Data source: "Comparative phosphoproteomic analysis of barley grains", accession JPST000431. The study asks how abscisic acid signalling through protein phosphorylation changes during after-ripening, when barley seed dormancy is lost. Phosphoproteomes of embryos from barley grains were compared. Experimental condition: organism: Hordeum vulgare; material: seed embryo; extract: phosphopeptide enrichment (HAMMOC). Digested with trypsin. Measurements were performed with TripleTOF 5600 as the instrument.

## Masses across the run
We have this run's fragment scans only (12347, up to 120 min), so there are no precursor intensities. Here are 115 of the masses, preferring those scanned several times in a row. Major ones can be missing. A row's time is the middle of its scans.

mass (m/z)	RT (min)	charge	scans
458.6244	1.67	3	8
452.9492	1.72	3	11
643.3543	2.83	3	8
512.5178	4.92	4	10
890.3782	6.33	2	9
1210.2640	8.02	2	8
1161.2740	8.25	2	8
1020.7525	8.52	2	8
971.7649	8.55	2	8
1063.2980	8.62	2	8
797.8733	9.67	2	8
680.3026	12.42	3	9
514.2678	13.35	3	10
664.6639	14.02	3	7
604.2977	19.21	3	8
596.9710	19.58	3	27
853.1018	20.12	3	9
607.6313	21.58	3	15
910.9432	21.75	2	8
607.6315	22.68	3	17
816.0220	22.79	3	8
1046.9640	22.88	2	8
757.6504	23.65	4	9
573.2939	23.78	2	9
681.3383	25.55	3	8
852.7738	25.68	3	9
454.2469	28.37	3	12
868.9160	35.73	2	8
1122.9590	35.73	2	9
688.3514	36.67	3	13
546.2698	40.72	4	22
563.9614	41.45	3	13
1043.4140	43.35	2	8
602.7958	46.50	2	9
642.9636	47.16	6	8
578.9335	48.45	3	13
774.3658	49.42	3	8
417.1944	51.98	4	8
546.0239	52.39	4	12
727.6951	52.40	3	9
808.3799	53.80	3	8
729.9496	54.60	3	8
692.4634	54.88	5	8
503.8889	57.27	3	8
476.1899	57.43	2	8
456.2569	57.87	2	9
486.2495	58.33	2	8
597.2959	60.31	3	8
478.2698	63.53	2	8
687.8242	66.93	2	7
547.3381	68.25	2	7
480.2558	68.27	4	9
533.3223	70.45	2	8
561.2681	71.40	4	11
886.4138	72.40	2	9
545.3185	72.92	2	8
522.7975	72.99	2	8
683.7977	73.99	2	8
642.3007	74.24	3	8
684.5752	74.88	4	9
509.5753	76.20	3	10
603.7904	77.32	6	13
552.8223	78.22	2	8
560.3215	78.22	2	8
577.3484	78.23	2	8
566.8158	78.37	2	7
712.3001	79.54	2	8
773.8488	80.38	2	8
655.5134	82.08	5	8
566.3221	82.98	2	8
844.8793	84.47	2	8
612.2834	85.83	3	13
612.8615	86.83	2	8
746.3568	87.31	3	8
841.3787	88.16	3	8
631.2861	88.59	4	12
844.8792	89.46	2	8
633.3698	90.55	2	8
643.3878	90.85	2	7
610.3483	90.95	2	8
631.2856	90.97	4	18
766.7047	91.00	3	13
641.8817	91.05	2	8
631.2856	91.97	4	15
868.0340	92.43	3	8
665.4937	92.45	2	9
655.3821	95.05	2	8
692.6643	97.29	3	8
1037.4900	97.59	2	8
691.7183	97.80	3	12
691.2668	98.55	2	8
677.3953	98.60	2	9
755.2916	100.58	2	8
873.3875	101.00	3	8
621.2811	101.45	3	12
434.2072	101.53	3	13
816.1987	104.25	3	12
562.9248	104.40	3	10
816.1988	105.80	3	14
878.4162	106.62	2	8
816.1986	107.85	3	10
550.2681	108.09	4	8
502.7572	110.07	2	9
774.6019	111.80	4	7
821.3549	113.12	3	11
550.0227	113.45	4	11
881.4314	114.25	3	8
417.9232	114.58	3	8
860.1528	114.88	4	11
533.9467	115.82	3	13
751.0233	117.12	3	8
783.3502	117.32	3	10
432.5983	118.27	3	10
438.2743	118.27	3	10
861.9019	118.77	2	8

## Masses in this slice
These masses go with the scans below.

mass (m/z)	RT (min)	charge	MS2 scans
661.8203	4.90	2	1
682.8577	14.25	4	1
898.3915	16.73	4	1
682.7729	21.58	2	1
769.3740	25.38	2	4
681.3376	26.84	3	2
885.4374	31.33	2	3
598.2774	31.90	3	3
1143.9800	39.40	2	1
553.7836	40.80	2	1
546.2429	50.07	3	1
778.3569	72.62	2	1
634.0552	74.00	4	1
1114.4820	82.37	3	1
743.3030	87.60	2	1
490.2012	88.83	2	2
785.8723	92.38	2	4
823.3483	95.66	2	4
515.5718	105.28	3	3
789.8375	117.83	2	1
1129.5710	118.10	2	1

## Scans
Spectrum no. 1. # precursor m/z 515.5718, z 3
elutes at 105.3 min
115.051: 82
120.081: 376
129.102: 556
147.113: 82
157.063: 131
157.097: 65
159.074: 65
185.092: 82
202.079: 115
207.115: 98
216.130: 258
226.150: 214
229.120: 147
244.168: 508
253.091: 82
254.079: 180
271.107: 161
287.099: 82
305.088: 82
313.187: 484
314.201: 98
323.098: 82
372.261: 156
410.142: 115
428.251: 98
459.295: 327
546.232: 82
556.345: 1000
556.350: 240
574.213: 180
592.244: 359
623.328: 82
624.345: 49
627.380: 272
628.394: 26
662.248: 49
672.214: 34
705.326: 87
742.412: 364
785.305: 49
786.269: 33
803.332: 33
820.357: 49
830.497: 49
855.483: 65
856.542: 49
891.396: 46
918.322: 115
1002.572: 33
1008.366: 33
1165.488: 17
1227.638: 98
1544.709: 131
Best match: SNS[+79.9663]SSFLDAPSKPK [fair]; SNSS[+79.9663]SFLDAPSKPK [speculative]; SNSSS[+79.9663]FLDAPSKPK [speculative]
These differ only in where the modification sits.
Fragment annotation, taking the likeliest candidate:
m/z 147.113: y1 +K
m/z 244.168: y2 +P
m/z 372.261: y3 +K
m/z 459.295: y4 +S
m/z 556.345: y5 +P
m/z 627.380: y6 +A
m/z 314.201: y6²⁺
m/z 742.412: y7 +D
m/z 855.483: y8 +L
m/z 428.251: y8²⁺
m/z 1002.572: y9 +F
m/z 202.079: b2 +SN
m/z 918.322: b8
m/z 129.102: y1-H2O
m/z 623.328: y12-H3PO4²⁺
m/z 271.107: b3-H3PO4
m/z 592.244: b6-H3PO4
m/z 672.214: b6-H2O
m/z 705.326: b7-H3PO4
m/z 786.269: b7-NH3
m/z 820.357: b8-H3PO4
m/z 891.396: b9-H3PO4
m/z 1544.709: precursor
m/z 157.097: int(PS-CO)
m/z 185.092: int(PS)
m/z 229.120: int(LD)
m/z 313.187: int(PSK)
m/z 120.081: immonium F

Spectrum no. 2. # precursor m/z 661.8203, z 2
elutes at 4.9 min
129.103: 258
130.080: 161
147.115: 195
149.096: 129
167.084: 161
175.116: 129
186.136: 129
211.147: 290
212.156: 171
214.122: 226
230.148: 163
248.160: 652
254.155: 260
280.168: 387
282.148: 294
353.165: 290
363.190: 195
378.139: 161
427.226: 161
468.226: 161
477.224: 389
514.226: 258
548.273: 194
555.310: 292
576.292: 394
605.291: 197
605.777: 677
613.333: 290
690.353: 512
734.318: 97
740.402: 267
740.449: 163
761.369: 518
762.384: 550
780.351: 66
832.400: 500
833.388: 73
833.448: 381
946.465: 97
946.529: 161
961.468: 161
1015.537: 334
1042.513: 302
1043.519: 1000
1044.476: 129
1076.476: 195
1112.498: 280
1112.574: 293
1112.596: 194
Best match: IPS[+79.9663]IAANVNDTK [firm]
Fragment annotation:
m/z 147.115: y1 +K
m/z 248.160: y2 +T
m/z 363.190: y3 +D
m/z 477.224: y4 +N
m/z 576.292: y5 +V
m/z 690.353: y6 +N
m/z 761.369: y7 +A
m/z 832.400: y8 +A
m/z 1112.498: y10 +S[+79.9663]I
m/z 605.291: y11²⁺ +P
m/z 211.147: b2 +IP
m/z 378.139: b3 +S[+79.9663]
m/z 129.103: y1-H2O
m/z 230.148: y2-H2O
m/z 280.168: b3-H3PO4

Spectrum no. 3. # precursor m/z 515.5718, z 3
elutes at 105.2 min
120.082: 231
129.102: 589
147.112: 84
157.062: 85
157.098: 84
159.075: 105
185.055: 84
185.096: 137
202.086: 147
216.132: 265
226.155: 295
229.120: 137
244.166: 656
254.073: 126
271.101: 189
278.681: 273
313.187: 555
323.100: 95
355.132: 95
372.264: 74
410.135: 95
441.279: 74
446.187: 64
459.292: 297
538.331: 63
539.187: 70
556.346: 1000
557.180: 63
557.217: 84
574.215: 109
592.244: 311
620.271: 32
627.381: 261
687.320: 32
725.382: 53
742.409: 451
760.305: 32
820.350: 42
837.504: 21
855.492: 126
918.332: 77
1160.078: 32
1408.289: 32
Best match: SNS[+79.9663]SSFLDAPSKPK [tentative]; SNSSS[+79.9663]FLDAPSKPK [speculative]; SNSS[+79.9663]SFLDAPSKPK [speculative]
These differ only in where the modification sits.
Fragment annotation, taking the likeliest candidate:
m/z 147.112: y1 +K
m/z 244.166: y2 +P
m/z 372.264: y3 +K
m/z 459.292: y4 +S
m/z 556.346: y5 +P
m/z 278.681: y5²⁺
m/z 627.381: y6 +A
m/z 742.409: y7 +D
m/z 855.492: y8 +L
m/z 202.086: b2 +SN
m/z 918.332: b8
m/z 129.102: y1-H2O
m/z 226.155: y2-H2O
m/z 441.279: y4-H2O
m/z 538.331: y5-H2O
m/z 725.382: y7-NH3
m/z 185.055: b2-NH3
m/z 271.101: b3-H3PO4
m/z 592.244: b6-H3PO4
m/z 820.350: b8-H3PO4
m/z 216.132: int(SK)
m/z 229.120: int(LD)
m/z 313.187: int(PSK)
m/z 120.082: immonium F

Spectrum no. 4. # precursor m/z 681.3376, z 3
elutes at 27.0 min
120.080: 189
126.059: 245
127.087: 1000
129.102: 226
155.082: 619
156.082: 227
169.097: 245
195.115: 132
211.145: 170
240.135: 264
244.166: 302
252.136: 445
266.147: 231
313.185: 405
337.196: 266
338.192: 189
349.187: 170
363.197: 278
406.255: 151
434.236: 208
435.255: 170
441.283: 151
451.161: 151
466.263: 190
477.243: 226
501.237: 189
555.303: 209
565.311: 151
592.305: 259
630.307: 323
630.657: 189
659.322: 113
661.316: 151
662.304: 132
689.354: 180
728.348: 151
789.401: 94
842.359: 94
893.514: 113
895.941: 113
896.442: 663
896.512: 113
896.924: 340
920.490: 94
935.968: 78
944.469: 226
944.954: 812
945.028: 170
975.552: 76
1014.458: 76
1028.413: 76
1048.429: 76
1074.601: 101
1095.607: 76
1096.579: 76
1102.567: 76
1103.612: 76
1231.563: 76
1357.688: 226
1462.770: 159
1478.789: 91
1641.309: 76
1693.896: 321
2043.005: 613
Best match: GPPPPAAPSAPLFSTDKS[+79.9663]PK [good]
Fragment annotation:
m/z 244.166: y2 +PK
m/z 842.359: y7
m/z 895.941: y17²⁺
m/z 944.469: y18²⁺ +P
m/z 155.082: b2 +GP
m/z 252.136: b3 +P
m/z 349.187: b4 +P
m/z 129.102: y1-H2O
m/z 313.185: y3-H3PO4
m/z 441.283: y4-H3PO4
m/z 127.087: a2
m/z 240.135: int(PAA)
m/z 466.263: int(PSAPL)
m/z 661.316: int(PLFSTD)
m/z 120.080: immonium F

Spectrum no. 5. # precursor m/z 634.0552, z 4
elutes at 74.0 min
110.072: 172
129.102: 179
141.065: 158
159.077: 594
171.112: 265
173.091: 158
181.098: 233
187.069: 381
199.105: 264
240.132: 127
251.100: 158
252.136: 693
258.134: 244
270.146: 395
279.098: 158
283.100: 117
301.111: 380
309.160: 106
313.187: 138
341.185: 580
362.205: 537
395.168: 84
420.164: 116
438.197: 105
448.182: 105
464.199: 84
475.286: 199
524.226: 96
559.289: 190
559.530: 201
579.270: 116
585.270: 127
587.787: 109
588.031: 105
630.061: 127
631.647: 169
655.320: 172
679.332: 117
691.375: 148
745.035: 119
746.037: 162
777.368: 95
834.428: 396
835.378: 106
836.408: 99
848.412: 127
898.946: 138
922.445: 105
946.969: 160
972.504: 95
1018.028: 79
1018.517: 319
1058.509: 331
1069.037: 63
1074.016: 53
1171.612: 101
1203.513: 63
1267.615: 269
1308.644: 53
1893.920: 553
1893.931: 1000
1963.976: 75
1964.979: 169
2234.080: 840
Best match: DANPTAAPTSGNQHLSHGSSQLSQK [good]
Fragment annotation:
m/z 362.205: y3 +SQK
m/z 475.286: y4 +L
m/z 834.428: y8
m/z 1058.509: y10 +SH
m/z 1171.612: y11 +L
m/z 1308.644: y12 +H
m/z 946.969: y18²⁺
m/z 631.647: y18³⁺
m/z 1963.976: y19 +A
m/z 655.320: y19³⁺
m/z 745.035: y22³⁺ +PTA
m/z 187.069: b2 +DA
m/z 301.111: b3 +N
m/z 129.102: y1-H2O
m/z 173.091: y3-NH3²⁺
m/z 283.100: b3-H2O
m/z 159.077: a2
m/z 240.132: int(AAP)
m/z 252.136: int(PTA-H2O)
m/z 270.146: int(PTA)
m/z 110.072: immonium H
m/z 1964.979: y19 iso1

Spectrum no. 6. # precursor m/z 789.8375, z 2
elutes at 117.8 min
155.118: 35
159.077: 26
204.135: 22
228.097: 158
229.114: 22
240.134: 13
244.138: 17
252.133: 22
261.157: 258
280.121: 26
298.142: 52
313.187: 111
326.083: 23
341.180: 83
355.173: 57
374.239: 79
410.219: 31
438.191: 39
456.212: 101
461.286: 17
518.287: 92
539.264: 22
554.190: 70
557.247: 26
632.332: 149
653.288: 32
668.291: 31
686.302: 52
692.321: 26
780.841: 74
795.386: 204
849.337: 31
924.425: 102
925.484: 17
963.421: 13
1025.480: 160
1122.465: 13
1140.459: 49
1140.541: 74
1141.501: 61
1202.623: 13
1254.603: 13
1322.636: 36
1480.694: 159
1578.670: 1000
Best match: TGS[+79.9663]LDTEYNGSIGGK [good]
Fragment annotation:
m/z 204.135: y2 +GK
m/z 261.157: y3 +G
m/z 374.239: y4 +I
m/z 518.287: y6 +GS
m/z 632.332: y7 +N
m/z 795.386: y8 +Y
m/z 924.425: y9 +E
m/z 1025.480: y10 +T
m/z 159.077: b2 +TG
m/z 554.190: b5 +S[+79.9663]LD
m/z 1322.636: y13-H3PO4
m/z 228.097: b3-H3PO4
m/z 341.180: b4-H3PO4
m/z 456.212: b5-H3PO4
m/z 557.247: b6-H3PO4
m/z 686.302: b7-H3PO4
m/z 963.421: b9-H3PO4
m/z 780.841: precursor-H2O²⁺
m/z 1578.670: precursor

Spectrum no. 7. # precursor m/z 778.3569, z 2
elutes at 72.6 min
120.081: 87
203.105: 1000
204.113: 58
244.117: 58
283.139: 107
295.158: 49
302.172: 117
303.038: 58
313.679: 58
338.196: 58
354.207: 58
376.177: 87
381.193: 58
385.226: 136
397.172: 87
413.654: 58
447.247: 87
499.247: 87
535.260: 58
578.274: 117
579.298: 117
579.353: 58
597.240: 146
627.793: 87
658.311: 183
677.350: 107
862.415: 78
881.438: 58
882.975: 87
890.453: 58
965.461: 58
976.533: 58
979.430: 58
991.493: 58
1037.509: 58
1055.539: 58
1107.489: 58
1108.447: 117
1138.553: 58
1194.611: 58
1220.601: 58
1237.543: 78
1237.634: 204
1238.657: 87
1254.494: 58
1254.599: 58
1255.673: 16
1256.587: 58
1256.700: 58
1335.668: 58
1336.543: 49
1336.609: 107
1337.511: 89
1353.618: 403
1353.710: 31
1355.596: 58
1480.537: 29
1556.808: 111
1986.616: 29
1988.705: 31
Best match: TTS[+79.9663]LNPNAVEFVPS [tentative]; TT[+79.9663]SLNPNAVEFVPS [speculative]; T[+79.9663]TSLNPNAVEFVPS [speculative]
These differ only in where the modification sits.
Fragment annotation, taking the likeliest candidate:
m/z 302.172: y3 +VPS
m/z 578.274: y5 +EF
m/z 677.350: y6 +V
m/z 862.415: y8 +NA
m/z 203.105: b2 +TT
m/z 1107.489: b10
m/z 1353.618: b12 +FV
m/z 499.247: b5-H3PO4
m/z 283.139: int(PNA)
m/z 120.081: immonium F

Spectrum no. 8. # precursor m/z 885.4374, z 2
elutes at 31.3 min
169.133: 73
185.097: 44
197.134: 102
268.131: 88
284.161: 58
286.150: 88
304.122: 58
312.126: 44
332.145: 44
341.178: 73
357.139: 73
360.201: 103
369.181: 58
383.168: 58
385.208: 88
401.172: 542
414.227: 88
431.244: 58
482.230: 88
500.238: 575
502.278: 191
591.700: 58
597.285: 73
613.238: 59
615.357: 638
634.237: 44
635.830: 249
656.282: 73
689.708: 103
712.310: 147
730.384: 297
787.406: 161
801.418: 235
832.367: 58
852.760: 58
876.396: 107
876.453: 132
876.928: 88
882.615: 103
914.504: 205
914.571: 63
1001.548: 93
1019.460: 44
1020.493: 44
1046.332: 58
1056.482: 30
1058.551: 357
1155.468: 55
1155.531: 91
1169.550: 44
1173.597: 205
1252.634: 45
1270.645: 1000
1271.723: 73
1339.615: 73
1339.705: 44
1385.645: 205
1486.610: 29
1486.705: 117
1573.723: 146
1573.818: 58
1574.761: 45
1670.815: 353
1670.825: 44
Best match: VPSTDPDGSLADLAAGQR [firm]
Fragment annotation:
m/z 360.201: y3 +GQR
m/z 431.244: y4 +A
m/z 502.278: y5 +A
m/z 615.357: y6 +L
m/z 730.384: y7 +D
m/z 801.418: y8 +A
m/z 914.504: y9 +L
m/z 1001.548: y10 +S
m/z 1058.551: y11 +G
m/z 1173.597: y12 +D
m/z 1270.645: y13 +P
m/z 635.830: y13²⁺
m/z 1385.645: y14 +D
m/z 1486.705: y15 +T
m/z 1573.723: y16 +S
m/z 1670.815: y17 +P
m/z 284.161: b3 +VPS
m/z 385.208: b4 +T
m/z 500.238: b5 +D
m/z 597.285: b6 +P
m/z 712.310: b7 +D
m/z 1155.531: b12
m/z 1339.615: b14 +LA
m/z 286.150: y2-NH3
m/z 1252.634: y13-H2O
m/z 482.230: b5-H2O
m/z 169.133: a2
m/z 876.928: precursor-NH3²⁺
m/z 357.139: int(PDGS)

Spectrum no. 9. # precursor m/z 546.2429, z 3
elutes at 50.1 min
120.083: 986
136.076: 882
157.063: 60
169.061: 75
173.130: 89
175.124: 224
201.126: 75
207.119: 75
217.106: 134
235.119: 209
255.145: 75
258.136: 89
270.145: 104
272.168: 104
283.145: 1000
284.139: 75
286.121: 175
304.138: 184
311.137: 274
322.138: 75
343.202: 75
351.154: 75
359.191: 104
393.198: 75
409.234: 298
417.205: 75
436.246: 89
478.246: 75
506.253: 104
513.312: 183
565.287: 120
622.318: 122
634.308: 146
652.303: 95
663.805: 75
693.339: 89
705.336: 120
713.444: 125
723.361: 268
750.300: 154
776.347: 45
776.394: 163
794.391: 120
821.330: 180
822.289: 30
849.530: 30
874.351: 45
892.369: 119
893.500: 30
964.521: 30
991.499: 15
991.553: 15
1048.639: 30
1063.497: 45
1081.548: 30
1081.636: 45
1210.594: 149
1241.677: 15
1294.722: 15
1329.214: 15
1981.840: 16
Best match: YFFSSLAASSS[+79.9663]PHR [good]
Fragment annotation:
m/z 409.234: y3 +PHR
m/z 750.300: y6 +SSS[+79.9663]
m/z 821.330: y7 +A
m/z 892.369: y8 +A
m/z 663.805: y12²⁺
m/z 311.137: b2 +YF
m/z 478.246: y4-H3PO4
m/z 565.287: y5-H3PO4
m/z 723.361: y7-H3PO4
m/z 794.391: y8-H3PO4
m/z 874.351: y8-H2O
m/z 1081.548: y11-H3PO4
m/z 283.145: a2
m/z 173.130: int(SL-CO)
m/z 201.126: int(SL)
m/z 235.119: int(PH)
m/z 343.202: int(SLAA)
m/z 120.083: immonium F
m/z 136.076: immonium Y

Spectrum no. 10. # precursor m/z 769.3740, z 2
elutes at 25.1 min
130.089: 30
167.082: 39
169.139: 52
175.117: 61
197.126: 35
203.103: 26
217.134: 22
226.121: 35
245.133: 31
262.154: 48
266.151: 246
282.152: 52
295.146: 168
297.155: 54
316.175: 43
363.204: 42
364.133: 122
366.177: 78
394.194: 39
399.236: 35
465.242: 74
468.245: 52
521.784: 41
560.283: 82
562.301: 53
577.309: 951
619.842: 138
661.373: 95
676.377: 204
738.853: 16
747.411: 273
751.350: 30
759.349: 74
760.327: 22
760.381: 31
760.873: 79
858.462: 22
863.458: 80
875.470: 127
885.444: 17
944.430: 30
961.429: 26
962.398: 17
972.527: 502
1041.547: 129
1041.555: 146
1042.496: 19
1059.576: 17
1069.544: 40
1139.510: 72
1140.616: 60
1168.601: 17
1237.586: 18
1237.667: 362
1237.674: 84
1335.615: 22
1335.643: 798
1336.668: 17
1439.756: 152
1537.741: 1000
Best match: TTPVS[+79.9663]PQAVPFASR [firm]
Fragment annotation:
m/z 175.117: y1 +R
m/z 262.154: y2 +S
m/z 577.309: y5 +PFA
m/z 676.377: y6 +V
m/z 747.411: y7 +A
m/z 875.470: y8 +Q
m/z 972.527: y9 +P
m/z 1139.510: y10 +S[+79.9663]
m/z 1335.643: y12 +PV
m/z 203.103: b2 +TT
m/z 961.429: b9
m/z 560.283: y5-NH3
m/z 858.462: y8-NH3
m/z 1041.547: y10-H3PO4
m/z 1140.616: y11-H3PO4
m/z 1237.667: y12-H3PO4
m/z 468.245: b5-H3PO4
m/z 863.458: b9-H3PO4
m/z 944.430: b9-NH3
m/z 760.381: precursor-H2O²⁺
m/z 760.873: precursor-NH3²⁺
m/z 1537.741: precursor
m/z 197.126: int(PV)
m/z 297.155: int(PQA)

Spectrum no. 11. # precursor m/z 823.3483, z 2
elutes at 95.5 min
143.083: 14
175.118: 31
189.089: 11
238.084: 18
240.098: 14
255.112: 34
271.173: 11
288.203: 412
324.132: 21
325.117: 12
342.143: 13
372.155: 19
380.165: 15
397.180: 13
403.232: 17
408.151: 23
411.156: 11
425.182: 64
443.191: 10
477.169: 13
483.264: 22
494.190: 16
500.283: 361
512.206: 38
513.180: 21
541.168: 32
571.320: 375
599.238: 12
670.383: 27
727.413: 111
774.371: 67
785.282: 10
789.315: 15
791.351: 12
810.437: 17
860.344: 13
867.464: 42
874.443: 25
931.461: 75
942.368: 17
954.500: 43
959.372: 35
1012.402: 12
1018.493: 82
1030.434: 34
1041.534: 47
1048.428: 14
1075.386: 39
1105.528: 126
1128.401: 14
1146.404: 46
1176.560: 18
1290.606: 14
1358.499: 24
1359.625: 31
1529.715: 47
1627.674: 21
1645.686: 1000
Best match: TSS[+79.9663]NASSGM[+15.9949]GVAPDIR [good]; T[+79.9663]SSNASSGM[+15.9949]GVAPDIR [speculative]; TS[+79.9663]SNASSGM[+15.9949]GVAPDIR [speculative]
These differ only in where the modification sits.
Fragment annotation, taking the likeliest candidate:
m/z 175.118: y1 +R
m/z 288.203: y2 +I
m/z 403.232: y3 +D
m/z 500.283: y4 +P
m/z 571.320: y5 +A
m/z 670.383: y6 +V
m/z 727.413: y7 +G
m/z 874.443: y8 +M[+15.9949]
m/z 931.461: y9 +G
m/z 1018.493: y10 +S
m/z 1105.528: y11 +S
m/z 1176.560: y12 +A
m/z 1290.606: y13 +N
m/z 189.089: b2 +TS
m/z 541.168: b5 +S[+79.9663]NA
m/z 1075.386: b11
m/z 1146.404: b12 +A
m/z 1358.499: b14 +PD
m/z 271.173: y2-NH3
m/z 483.264: y4-NH3
m/z 867.464: y9-CH4SO
m/z 954.500: y10-CH4SO
m/z 1041.534: y11-CH4SO
m/z 1359.625: y14-H3PO4
m/z 372.155: b4-H3PO4
m/z 443.191: b5-H3PO4
m/z 1048.428: b12-H3PO4
m/z 1128.401: b12-H2O
m/z 774.371: precursor-H3PO4²⁺
m/z 791.351: precursor-CH4SO²⁺
m/z 1645.686: precursor

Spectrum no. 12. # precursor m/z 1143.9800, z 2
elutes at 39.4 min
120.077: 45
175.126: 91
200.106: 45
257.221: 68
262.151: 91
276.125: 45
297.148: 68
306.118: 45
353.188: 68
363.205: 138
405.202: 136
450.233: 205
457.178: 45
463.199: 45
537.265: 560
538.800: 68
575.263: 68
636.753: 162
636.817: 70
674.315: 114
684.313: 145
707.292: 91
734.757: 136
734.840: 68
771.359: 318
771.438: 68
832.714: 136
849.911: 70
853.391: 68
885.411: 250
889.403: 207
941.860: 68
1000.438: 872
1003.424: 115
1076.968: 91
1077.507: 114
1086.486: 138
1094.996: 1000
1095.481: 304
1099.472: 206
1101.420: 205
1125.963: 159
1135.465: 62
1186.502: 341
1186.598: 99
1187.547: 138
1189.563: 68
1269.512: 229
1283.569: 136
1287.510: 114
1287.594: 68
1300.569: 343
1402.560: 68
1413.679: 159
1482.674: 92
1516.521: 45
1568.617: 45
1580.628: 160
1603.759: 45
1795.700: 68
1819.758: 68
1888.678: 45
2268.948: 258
Best match: AGFESTNS[+79.9663]LNSVDNSFSSTSR [good]; AGFES[+79.9663]TNSLNSVDNSFSSTSR [speculative]; AGFEST[+79.9663]NSLNSVDNSFSSTSR [speculative]
These differ only in where the modification sits.
Fragment annotation, taking the likeliest candidate:
m/z 262.151: y2 +SR
m/z 363.205: y3 +T
m/z 450.233: y4 +S
m/z 537.265: y5 +S
m/z 771.359: y7 +SF
m/z 885.411: y8 +N
m/z 1000.438: y9 +D
m/z 1300.569: y12 +NSV
m/z 1413.679: y13 +L
m/z 1580.628: y14 +S[+79.9663]
m/z 707.292: b7
m/z 1101.420: b10 +S[+79.9663]LN
m/z 1287.510: b12 +SV
m/z 1402.560: b13 +D
m/z 1283.569: y12-NH3
m/z 1482.674: y14-H3PO4
m/z 1099.472: y20-H2O²⁺
m/z 889.403: b9-H3PO4
m/z 1189.563: b12-H3PO4
m/z 1269.512: b12-H2O
m/z 1094.996: precursor-H3PO4²⁺
m/z 1135.465: precursor-NH3²⁺

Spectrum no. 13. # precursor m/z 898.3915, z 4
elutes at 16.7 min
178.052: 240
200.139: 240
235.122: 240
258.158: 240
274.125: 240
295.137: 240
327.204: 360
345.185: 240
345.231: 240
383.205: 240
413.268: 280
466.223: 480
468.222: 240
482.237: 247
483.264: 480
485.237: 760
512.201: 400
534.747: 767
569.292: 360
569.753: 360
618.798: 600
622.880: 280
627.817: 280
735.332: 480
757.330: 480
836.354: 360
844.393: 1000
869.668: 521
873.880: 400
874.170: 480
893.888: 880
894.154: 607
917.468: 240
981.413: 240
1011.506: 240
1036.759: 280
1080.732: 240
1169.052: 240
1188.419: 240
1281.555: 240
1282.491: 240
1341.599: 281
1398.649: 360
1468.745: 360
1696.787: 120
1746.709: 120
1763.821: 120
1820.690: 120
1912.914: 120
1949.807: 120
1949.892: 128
Best match: RGGVDNASSHSSVSGATDSFSGLNLDKDDDSSPT[+79.9663]K [tentative]; RGGVDNASSHSSVSGATDSFSGLNLDKDDDSS[+79.9663]PTK [speculative]
These differ only in where the modification sits.
Fragment annotation, taking the likeliest candidate:
m/z 512.201: y4
m/z 836.354: y15²⁺
m/z 485.237: b5
m/z 844.393: b9
m/z 534.747: b11²⁺ +HS
m/z 1341.599: b14 +SVS
m/z 1398.649: b15 +G
m/z 735.332: b16²⁺ +A
m/z 327.204: y3-H3PO4
m/z 1282.491: y11-H2O
m/z 468.222: b5-NH3
m/z 569.753: b12-NH3²⁺
m/z 618.798: b13-H2O²⁺
m/z 873.880: precursor-H3PO4⁴⁺
m/z 893.888: precursor-H2O⁴⁺
m/z 894.154: precursor-NH3⁴⁺

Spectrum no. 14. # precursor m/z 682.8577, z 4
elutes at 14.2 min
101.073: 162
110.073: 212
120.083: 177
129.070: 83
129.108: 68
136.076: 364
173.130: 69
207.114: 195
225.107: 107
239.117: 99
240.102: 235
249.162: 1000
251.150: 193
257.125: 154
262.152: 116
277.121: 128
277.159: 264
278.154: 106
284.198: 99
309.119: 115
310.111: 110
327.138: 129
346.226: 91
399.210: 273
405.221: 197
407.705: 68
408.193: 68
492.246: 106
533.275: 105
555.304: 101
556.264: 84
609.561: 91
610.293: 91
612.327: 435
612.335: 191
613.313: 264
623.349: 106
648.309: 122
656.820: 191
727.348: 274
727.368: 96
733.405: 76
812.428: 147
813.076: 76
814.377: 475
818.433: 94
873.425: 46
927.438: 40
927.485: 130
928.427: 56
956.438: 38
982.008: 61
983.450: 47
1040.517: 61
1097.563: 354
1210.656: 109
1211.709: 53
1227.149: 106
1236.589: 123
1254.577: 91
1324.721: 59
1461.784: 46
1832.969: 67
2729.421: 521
Best match: YIQQSFETGTLHLIGLLSDGGVHSR [firm]
Fragment annotation:
m/z 262.152: y2 +SR
m/z 399.210: y3 +H
m/z 555.304: y5 +GV
m/z 278.154: y5²⁺
m/z 612.327: y6 +G
m/z 727.348: y7 +D
m/z 814.377: y8 +S
m/z 1097.563: y11 +GLL
m/z 1210.656: y12 +I
m/z 1832.969: y18
m/z 277.159: b2 +YI
m/z 405.221: b3 +Q
m/z 533.275: b4 +Q
m/z 249.162: a2
m/z 251.150: int(LH)
m/z 257.125: int(QQ)
m/z 284.198: int(LIG)
m/z 110.073: immonium H
m/z 120.083: immonium F
m/z 136.076: immonium Y

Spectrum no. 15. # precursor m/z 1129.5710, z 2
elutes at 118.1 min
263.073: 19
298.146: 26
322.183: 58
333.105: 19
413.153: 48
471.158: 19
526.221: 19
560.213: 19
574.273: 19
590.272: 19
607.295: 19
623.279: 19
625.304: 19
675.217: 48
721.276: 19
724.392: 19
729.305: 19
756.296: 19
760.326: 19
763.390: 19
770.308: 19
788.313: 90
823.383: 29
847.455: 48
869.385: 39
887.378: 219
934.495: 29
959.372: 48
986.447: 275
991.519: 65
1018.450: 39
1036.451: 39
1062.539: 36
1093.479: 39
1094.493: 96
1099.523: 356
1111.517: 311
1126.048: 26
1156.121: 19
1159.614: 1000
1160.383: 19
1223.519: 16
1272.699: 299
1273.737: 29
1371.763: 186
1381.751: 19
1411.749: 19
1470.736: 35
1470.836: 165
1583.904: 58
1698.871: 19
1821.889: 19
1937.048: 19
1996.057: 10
Best match: DM[+15.9949]PEADIVVLPAGSPVTLDFR [firm]
Fragment annotation:
m/z 322.183: y2 +FR
m/z 847.455: y7
m/z 934.495: y8 +S
m/z 991.519: y9 +G
m/z 1062.539: y10 +A
m/z 1159.614: y11 +P
m/z 1272.699: y12 +L
m/z 1371.763: y13 +V
m/z 1470.836: y14 +V
m/z 1583.904: y15 +I
m/z 1996.057: y19
m/z 263.073: b2 +DM[+15.9949]
m/z 675.217: b6
m/z 788.313: b7 +I
m/z 887.378: b8 +V
m/z 986.447: b9 +V
m/z 1099.523: b10 +L
m/z 471.158: b4-H2O
m/z 770.308: b7-H2O
m/z 823.383: b8-CH4SO
m/z 869.385: b8-H2O

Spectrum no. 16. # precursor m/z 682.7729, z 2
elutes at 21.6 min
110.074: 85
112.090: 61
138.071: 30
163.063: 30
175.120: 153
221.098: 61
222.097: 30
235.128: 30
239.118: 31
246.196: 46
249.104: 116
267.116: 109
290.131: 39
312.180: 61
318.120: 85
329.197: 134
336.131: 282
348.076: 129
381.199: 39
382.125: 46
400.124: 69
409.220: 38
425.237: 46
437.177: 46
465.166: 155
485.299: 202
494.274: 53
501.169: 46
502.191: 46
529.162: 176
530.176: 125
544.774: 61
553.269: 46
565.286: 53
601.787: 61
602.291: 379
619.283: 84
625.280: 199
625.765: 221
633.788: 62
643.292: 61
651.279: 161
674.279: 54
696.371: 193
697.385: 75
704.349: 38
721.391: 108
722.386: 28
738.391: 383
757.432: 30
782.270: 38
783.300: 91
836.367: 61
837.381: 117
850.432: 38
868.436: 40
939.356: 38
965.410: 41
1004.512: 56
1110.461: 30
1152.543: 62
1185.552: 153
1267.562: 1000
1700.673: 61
Best match: DM[+15.9949]HEPSS[+79.9663]PGRR [fair]; DM[+15.9949]HEPS[+79.9663]SPGRR [speculative]
These differ only in where the modification sits.
Fragment annotation, taking the likeliest candidate:
m/z 175.120: y1 +R
m/z 485.299: y4 +PGR
m/z 836.367: y7 +PSS[+79.9663]
m/z 965.410: y8 +E
m/z 400.124: b3 +DM[+15.9949]H
m/z 529.162: b4 +E
m/z 738.391: y7-H3PO4
m/z 1004.512: y9-H3PO4
m/z 382.125: b3-H2O
m/z 465.166: b4-CH4SO
m/z 782.270: b7-H3PO4
m/z 501.169: a4
m/z 633.788: precursor-H3PO4²⁺
m/z 110.074: immonium H

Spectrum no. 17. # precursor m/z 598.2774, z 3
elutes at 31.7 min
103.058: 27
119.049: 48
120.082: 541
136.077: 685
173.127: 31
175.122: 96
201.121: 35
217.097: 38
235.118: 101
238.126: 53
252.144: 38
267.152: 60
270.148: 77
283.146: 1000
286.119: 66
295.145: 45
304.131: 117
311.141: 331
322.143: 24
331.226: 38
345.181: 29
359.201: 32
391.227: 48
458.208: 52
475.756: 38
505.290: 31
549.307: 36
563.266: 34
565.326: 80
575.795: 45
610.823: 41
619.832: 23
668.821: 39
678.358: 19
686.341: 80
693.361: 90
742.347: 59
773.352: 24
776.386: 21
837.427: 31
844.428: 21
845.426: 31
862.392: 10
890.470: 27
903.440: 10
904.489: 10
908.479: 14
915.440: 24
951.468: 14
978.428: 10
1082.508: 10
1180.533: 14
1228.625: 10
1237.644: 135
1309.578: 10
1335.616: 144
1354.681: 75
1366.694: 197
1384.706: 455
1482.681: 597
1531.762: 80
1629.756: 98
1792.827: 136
Best match: YFFSSLAASSS[+79.9663]PHRR [tentative]; YFFS[+79.9663]SLAASSSPHRR [speculative]; YFFSS[+79.9663]LAASSSPHRR [speculative]; YFFSSLAASS[+79.9663]SPHRR [speculative]
These differ only in where the modification sits.
Fragment annotation, taking the likeliest candidate:
m/z 175.122: y1 +R
m/z 331.226: y2 +R
m/z 565.326: y4 +PH
m/z 1335.616: y12
m/z 1482.681: y13 +F
m/z 1629.756: y14 +F
m/z 311.141: b2 +YF
m/z 458.208: b3 +F
m/z 475.756: y9-H3PO4²⁺
m/z 1237.644: y12-H3PO4
m/z 1384.706: y13-H3PO4
m/z 1531.762: y14-H3PO4
m/z 283.146: a2
m/z 1792.827: precursor
m/z 235.118: int(PH)
m/z 267.152: int(FF-CO)
m/z 295.145: int(FF)
m/z 120.082: immonium F
m/z 136.077: immonium Y

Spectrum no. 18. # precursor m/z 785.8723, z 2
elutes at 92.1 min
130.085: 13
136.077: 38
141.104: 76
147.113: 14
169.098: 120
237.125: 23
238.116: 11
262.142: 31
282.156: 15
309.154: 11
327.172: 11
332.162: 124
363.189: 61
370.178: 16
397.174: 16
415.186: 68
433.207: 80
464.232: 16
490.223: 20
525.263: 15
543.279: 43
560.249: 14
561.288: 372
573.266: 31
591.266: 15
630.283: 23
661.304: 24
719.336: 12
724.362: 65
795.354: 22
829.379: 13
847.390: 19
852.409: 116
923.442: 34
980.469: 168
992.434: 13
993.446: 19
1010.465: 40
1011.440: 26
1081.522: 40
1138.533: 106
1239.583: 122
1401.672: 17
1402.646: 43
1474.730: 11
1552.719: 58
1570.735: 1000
Best match: unassigned

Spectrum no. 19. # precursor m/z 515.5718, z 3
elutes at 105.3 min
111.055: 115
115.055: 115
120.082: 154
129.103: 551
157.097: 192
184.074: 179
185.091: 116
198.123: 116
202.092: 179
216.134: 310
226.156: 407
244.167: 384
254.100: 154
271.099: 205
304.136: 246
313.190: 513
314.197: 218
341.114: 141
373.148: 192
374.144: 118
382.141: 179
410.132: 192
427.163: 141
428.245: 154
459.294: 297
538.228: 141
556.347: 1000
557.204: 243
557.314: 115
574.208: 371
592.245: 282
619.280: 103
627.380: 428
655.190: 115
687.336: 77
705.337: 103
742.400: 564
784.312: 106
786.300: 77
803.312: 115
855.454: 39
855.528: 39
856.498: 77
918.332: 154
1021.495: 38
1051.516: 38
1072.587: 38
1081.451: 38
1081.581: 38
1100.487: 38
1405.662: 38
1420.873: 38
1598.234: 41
Best match: S[+79.9663]NSSSFLDAPSKPK [good]
Fragment annotation:
m/z 244.167: y2 +PK
m/z 459.294: y4 +SK
m/z 556.347: y5 +P
m/z 627.380: y6 +A
m/z 314.197: y6²⁺
m/z 742.400: y7 +D
m/z 428.245: y8²⁺ +L
m/z 803.312: b7
m/z 918.332: b8 +D
m/z 129.103: y1-H2O
m/z 226.156: y2-H2O
m/z 1072.587: y10-NH3
m/z 184.074: b2-H3PO4
m/z 271.099: b3-H3PO4
m/z 592.245: b6-H3PO4
m/z 157.097: int(PS-CO)
m/z 185.091: int(PS)
m/z 198.123: int(SK-H2O)
m/z 216.134: int(SK)
m/z 313.190: int(PSK)
m/z 120.082: immonium F

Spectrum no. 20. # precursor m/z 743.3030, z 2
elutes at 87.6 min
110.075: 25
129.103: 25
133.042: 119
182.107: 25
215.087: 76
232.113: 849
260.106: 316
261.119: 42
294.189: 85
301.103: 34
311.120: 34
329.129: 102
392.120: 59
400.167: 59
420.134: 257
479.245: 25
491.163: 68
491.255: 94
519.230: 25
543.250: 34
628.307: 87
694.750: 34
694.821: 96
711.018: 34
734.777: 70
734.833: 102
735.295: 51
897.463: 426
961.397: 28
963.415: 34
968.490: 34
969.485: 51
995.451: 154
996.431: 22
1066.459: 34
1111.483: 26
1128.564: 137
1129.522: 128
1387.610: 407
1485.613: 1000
Best match: C[+57.0215]VC[+57.0215]APATHAGS[+79.9663]FK [good]; C[+57.0215]VC[+57.0215]APAT[+79.9663]HAGSFK [speculative]
These differ only in where the modification sits.
Fragment annotation, taking the likeliest candidate:
m/z 995.451: y9
m/z 1066.459: y10 +A
m/z 260.106: b2 +C[+57.0215]V
m/z 420.134: b3 +C[+57.0215]
m/z 129.103: y1-H2O
m/z 491.255: y5-H3PO4
m/z 897.463: y9-H3PO4
m/z 968.490: y10-H3PO4
m/z 133.042: a1
m/z 232.113: a2
m/z 734.777: precursor-NH3²⁺
m/z 329.129: int(C[+57.0215]AP)
m/z 400.167: int(C[+57.0215]APA)

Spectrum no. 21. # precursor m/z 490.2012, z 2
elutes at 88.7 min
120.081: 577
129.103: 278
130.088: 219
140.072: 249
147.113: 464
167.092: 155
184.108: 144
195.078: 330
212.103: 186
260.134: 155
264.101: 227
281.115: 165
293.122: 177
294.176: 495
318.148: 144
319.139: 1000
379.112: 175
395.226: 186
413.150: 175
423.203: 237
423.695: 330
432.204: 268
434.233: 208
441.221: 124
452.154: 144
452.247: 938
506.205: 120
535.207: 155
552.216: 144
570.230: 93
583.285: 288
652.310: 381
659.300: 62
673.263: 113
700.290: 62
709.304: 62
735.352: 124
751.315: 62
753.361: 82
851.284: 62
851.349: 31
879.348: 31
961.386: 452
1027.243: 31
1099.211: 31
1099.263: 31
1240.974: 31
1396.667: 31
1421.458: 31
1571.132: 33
Best match: QTS[+79.9663]MGTFK [fair]; QT[+79.9663]SMGTFK [speculative]
These differ only in where the modification sits.
Fragment annotation, taking the likeliest candidate:
m/z 147.113: y1 +K
m/z 294.176: y2 +F
m/z 395.226: y3 +T
m/z 452.247: y4 +G
m/z 583.285: y5 +M
m/z 851.349: y7 +TS[+79.9663]
m/z 130.088: y1-NH3
m/z 434.233: y4-H2O
m/z 652.310: y6-H3PO4
m/z 753.361: y7-H3PO4
m/z 212.103: b2-H2O
m/z 441.221: precursor-H3PO4²⁺
m/z 120.081: immonium F

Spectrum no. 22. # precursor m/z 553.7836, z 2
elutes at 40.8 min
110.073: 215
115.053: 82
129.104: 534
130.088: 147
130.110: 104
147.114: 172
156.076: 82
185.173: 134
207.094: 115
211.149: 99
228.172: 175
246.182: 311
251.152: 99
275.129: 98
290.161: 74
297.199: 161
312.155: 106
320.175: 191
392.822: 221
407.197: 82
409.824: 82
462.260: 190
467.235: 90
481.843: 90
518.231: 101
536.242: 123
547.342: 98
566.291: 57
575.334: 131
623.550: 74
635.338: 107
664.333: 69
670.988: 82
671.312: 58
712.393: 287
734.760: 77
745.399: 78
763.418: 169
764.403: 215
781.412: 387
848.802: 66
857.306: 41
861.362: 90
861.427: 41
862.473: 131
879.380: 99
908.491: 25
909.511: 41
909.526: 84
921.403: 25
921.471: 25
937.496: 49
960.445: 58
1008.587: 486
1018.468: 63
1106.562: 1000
Best match: VKS[+79.9663]HLSEVK [firm]
Fragment annotation:
m/z 147.114: y1 +K
m/z 246.182: y2 +V
m/z 462.260: y4 +SE
m/z 575.334: y5 +L
m/z 712.393: y6 +H
m/z 879.380: y7 +S[+79.9663]
m/z 228.172: b2 +VK
m/z 960.445: b8
m/z 130.088: y1-NH3
m/z 781.412: y7-H3PO4
m/z 909.511: y8-H3PO4
m/z 547.342: b5-H3PO4
m/z 763.418: b7-H3PO4
m/z 862.473: b8-H3PO4
m/z 1106.562: precursor
m/z 110.073: immonium H

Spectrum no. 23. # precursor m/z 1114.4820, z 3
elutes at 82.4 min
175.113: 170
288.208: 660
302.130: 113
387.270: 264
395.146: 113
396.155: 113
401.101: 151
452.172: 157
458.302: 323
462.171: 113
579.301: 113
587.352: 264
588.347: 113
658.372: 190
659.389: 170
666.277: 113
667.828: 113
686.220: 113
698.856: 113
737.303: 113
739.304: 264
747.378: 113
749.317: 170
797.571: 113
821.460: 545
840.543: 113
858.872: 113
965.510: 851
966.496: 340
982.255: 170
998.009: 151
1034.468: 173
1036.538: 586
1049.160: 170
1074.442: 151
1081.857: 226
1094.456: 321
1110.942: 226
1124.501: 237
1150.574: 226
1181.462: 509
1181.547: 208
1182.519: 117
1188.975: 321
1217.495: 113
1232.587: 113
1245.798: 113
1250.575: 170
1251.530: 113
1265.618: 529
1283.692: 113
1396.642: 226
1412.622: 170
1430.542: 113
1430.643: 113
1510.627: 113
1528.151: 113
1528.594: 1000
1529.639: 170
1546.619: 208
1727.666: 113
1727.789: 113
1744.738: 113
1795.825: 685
Best match: [-17.0265]-QGT[+79.9663]EADTATHVSSPTPTSNMDNAGSYAEAVLR [tentative]; [-17.0265]-QGTEADTATHVSS[+79.9663]PTPTSNMDNAGSYAEAVLR [speculative]; [-17.0265]-QGTEADTATHVS[+79.9663]SPTPTSNMDNAGSYAEAVLR [speculative]; [-17.0265]-QGTEADT[+79.9663]ATHVSSPTPTSNMDNAGSYAEAVLR [speculative]
These differ only in where the modification sits.
Fragment annotation, taking the likeliest candidate:
m/z 288.208: y2 +LR
m/z 387.270: y3 +V
m/z 458.302: y4 +A
m/z 587.352: y5 +E
m/z 821.460: y7 +YA
m/z 965.510: y9 +GS
m/z 1036.538: y10 +A
m/z 1150.574: y11 +N
m/z 1265.618: y12 +D
m/z 1396.642: y13 +M
m/z 1795.825: y17
m/z 1546.619: b15
m/z 1744.738: b17 +PT
m/z 1188.975: b23²⁺
m/z 1217.495: b24²⁺ +G
m/z 452.172: b5-H3PO4
m/z 1528.594: b15-H2O
m/z 1727.666: b17-NH3

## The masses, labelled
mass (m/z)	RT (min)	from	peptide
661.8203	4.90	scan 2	IPS[+79.9663]IAANVNDTK
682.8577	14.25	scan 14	YIQQSFETGTLHLIGLLSDGGVHSR
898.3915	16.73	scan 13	RGGVDNASSHSSVSGATDSFSGLNLDKDDDSSPT[+79.9663]K (only a guess)
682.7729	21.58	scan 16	DM[+15.9949]HEPSS[+79.9663]PGRR (site uncertain)
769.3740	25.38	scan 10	TTPVS[+79.9663]PQAVPFASR
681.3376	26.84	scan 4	GPPPPAAPSAPLFSTDKS[+79.9663]PK
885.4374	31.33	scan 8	VPSTDPDGSLADLAAGQR
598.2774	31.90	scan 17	YFFSSLAASSS[+79.9663]PHRR (site uncertain)
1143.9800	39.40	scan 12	AGFESTNS[+79.9663]LNSVDNSFSSTSR (site uncertain)
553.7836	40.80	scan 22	VKS[+79.9663]HLSEVK
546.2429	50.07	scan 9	YFFSSLAASSS[+79.9663]PHR
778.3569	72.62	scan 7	TTS[+79.9663]LNPNAVEFVPS (site uncertain)
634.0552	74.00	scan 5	DANPTAAPTSGNQHLSHGSSQLSQK
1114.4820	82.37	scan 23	[-17.0265]-QGT[+79.9663]EADTATHVSSPTPTSNMDNAGSYAEAVLR (only a guess)
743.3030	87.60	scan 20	C[+57.0215]VC[+57.0215]APATHAGS[+79.9663]FK (site uncertain)
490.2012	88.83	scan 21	QTS[+79.9663]MGTFK (site uncertain)
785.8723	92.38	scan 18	not assigned
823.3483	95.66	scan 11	TSS[+79.9663]NASSGM[+15.9949]GVAPDIR (site uncertain)
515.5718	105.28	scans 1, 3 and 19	S[+79.9663]NSSSFLDAPSKPK
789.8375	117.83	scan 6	TGS[+79.9663]LDTEYNGSIGGK
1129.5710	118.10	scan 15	DM[+15.9949]PEADIVVLPAGSPVTLDFR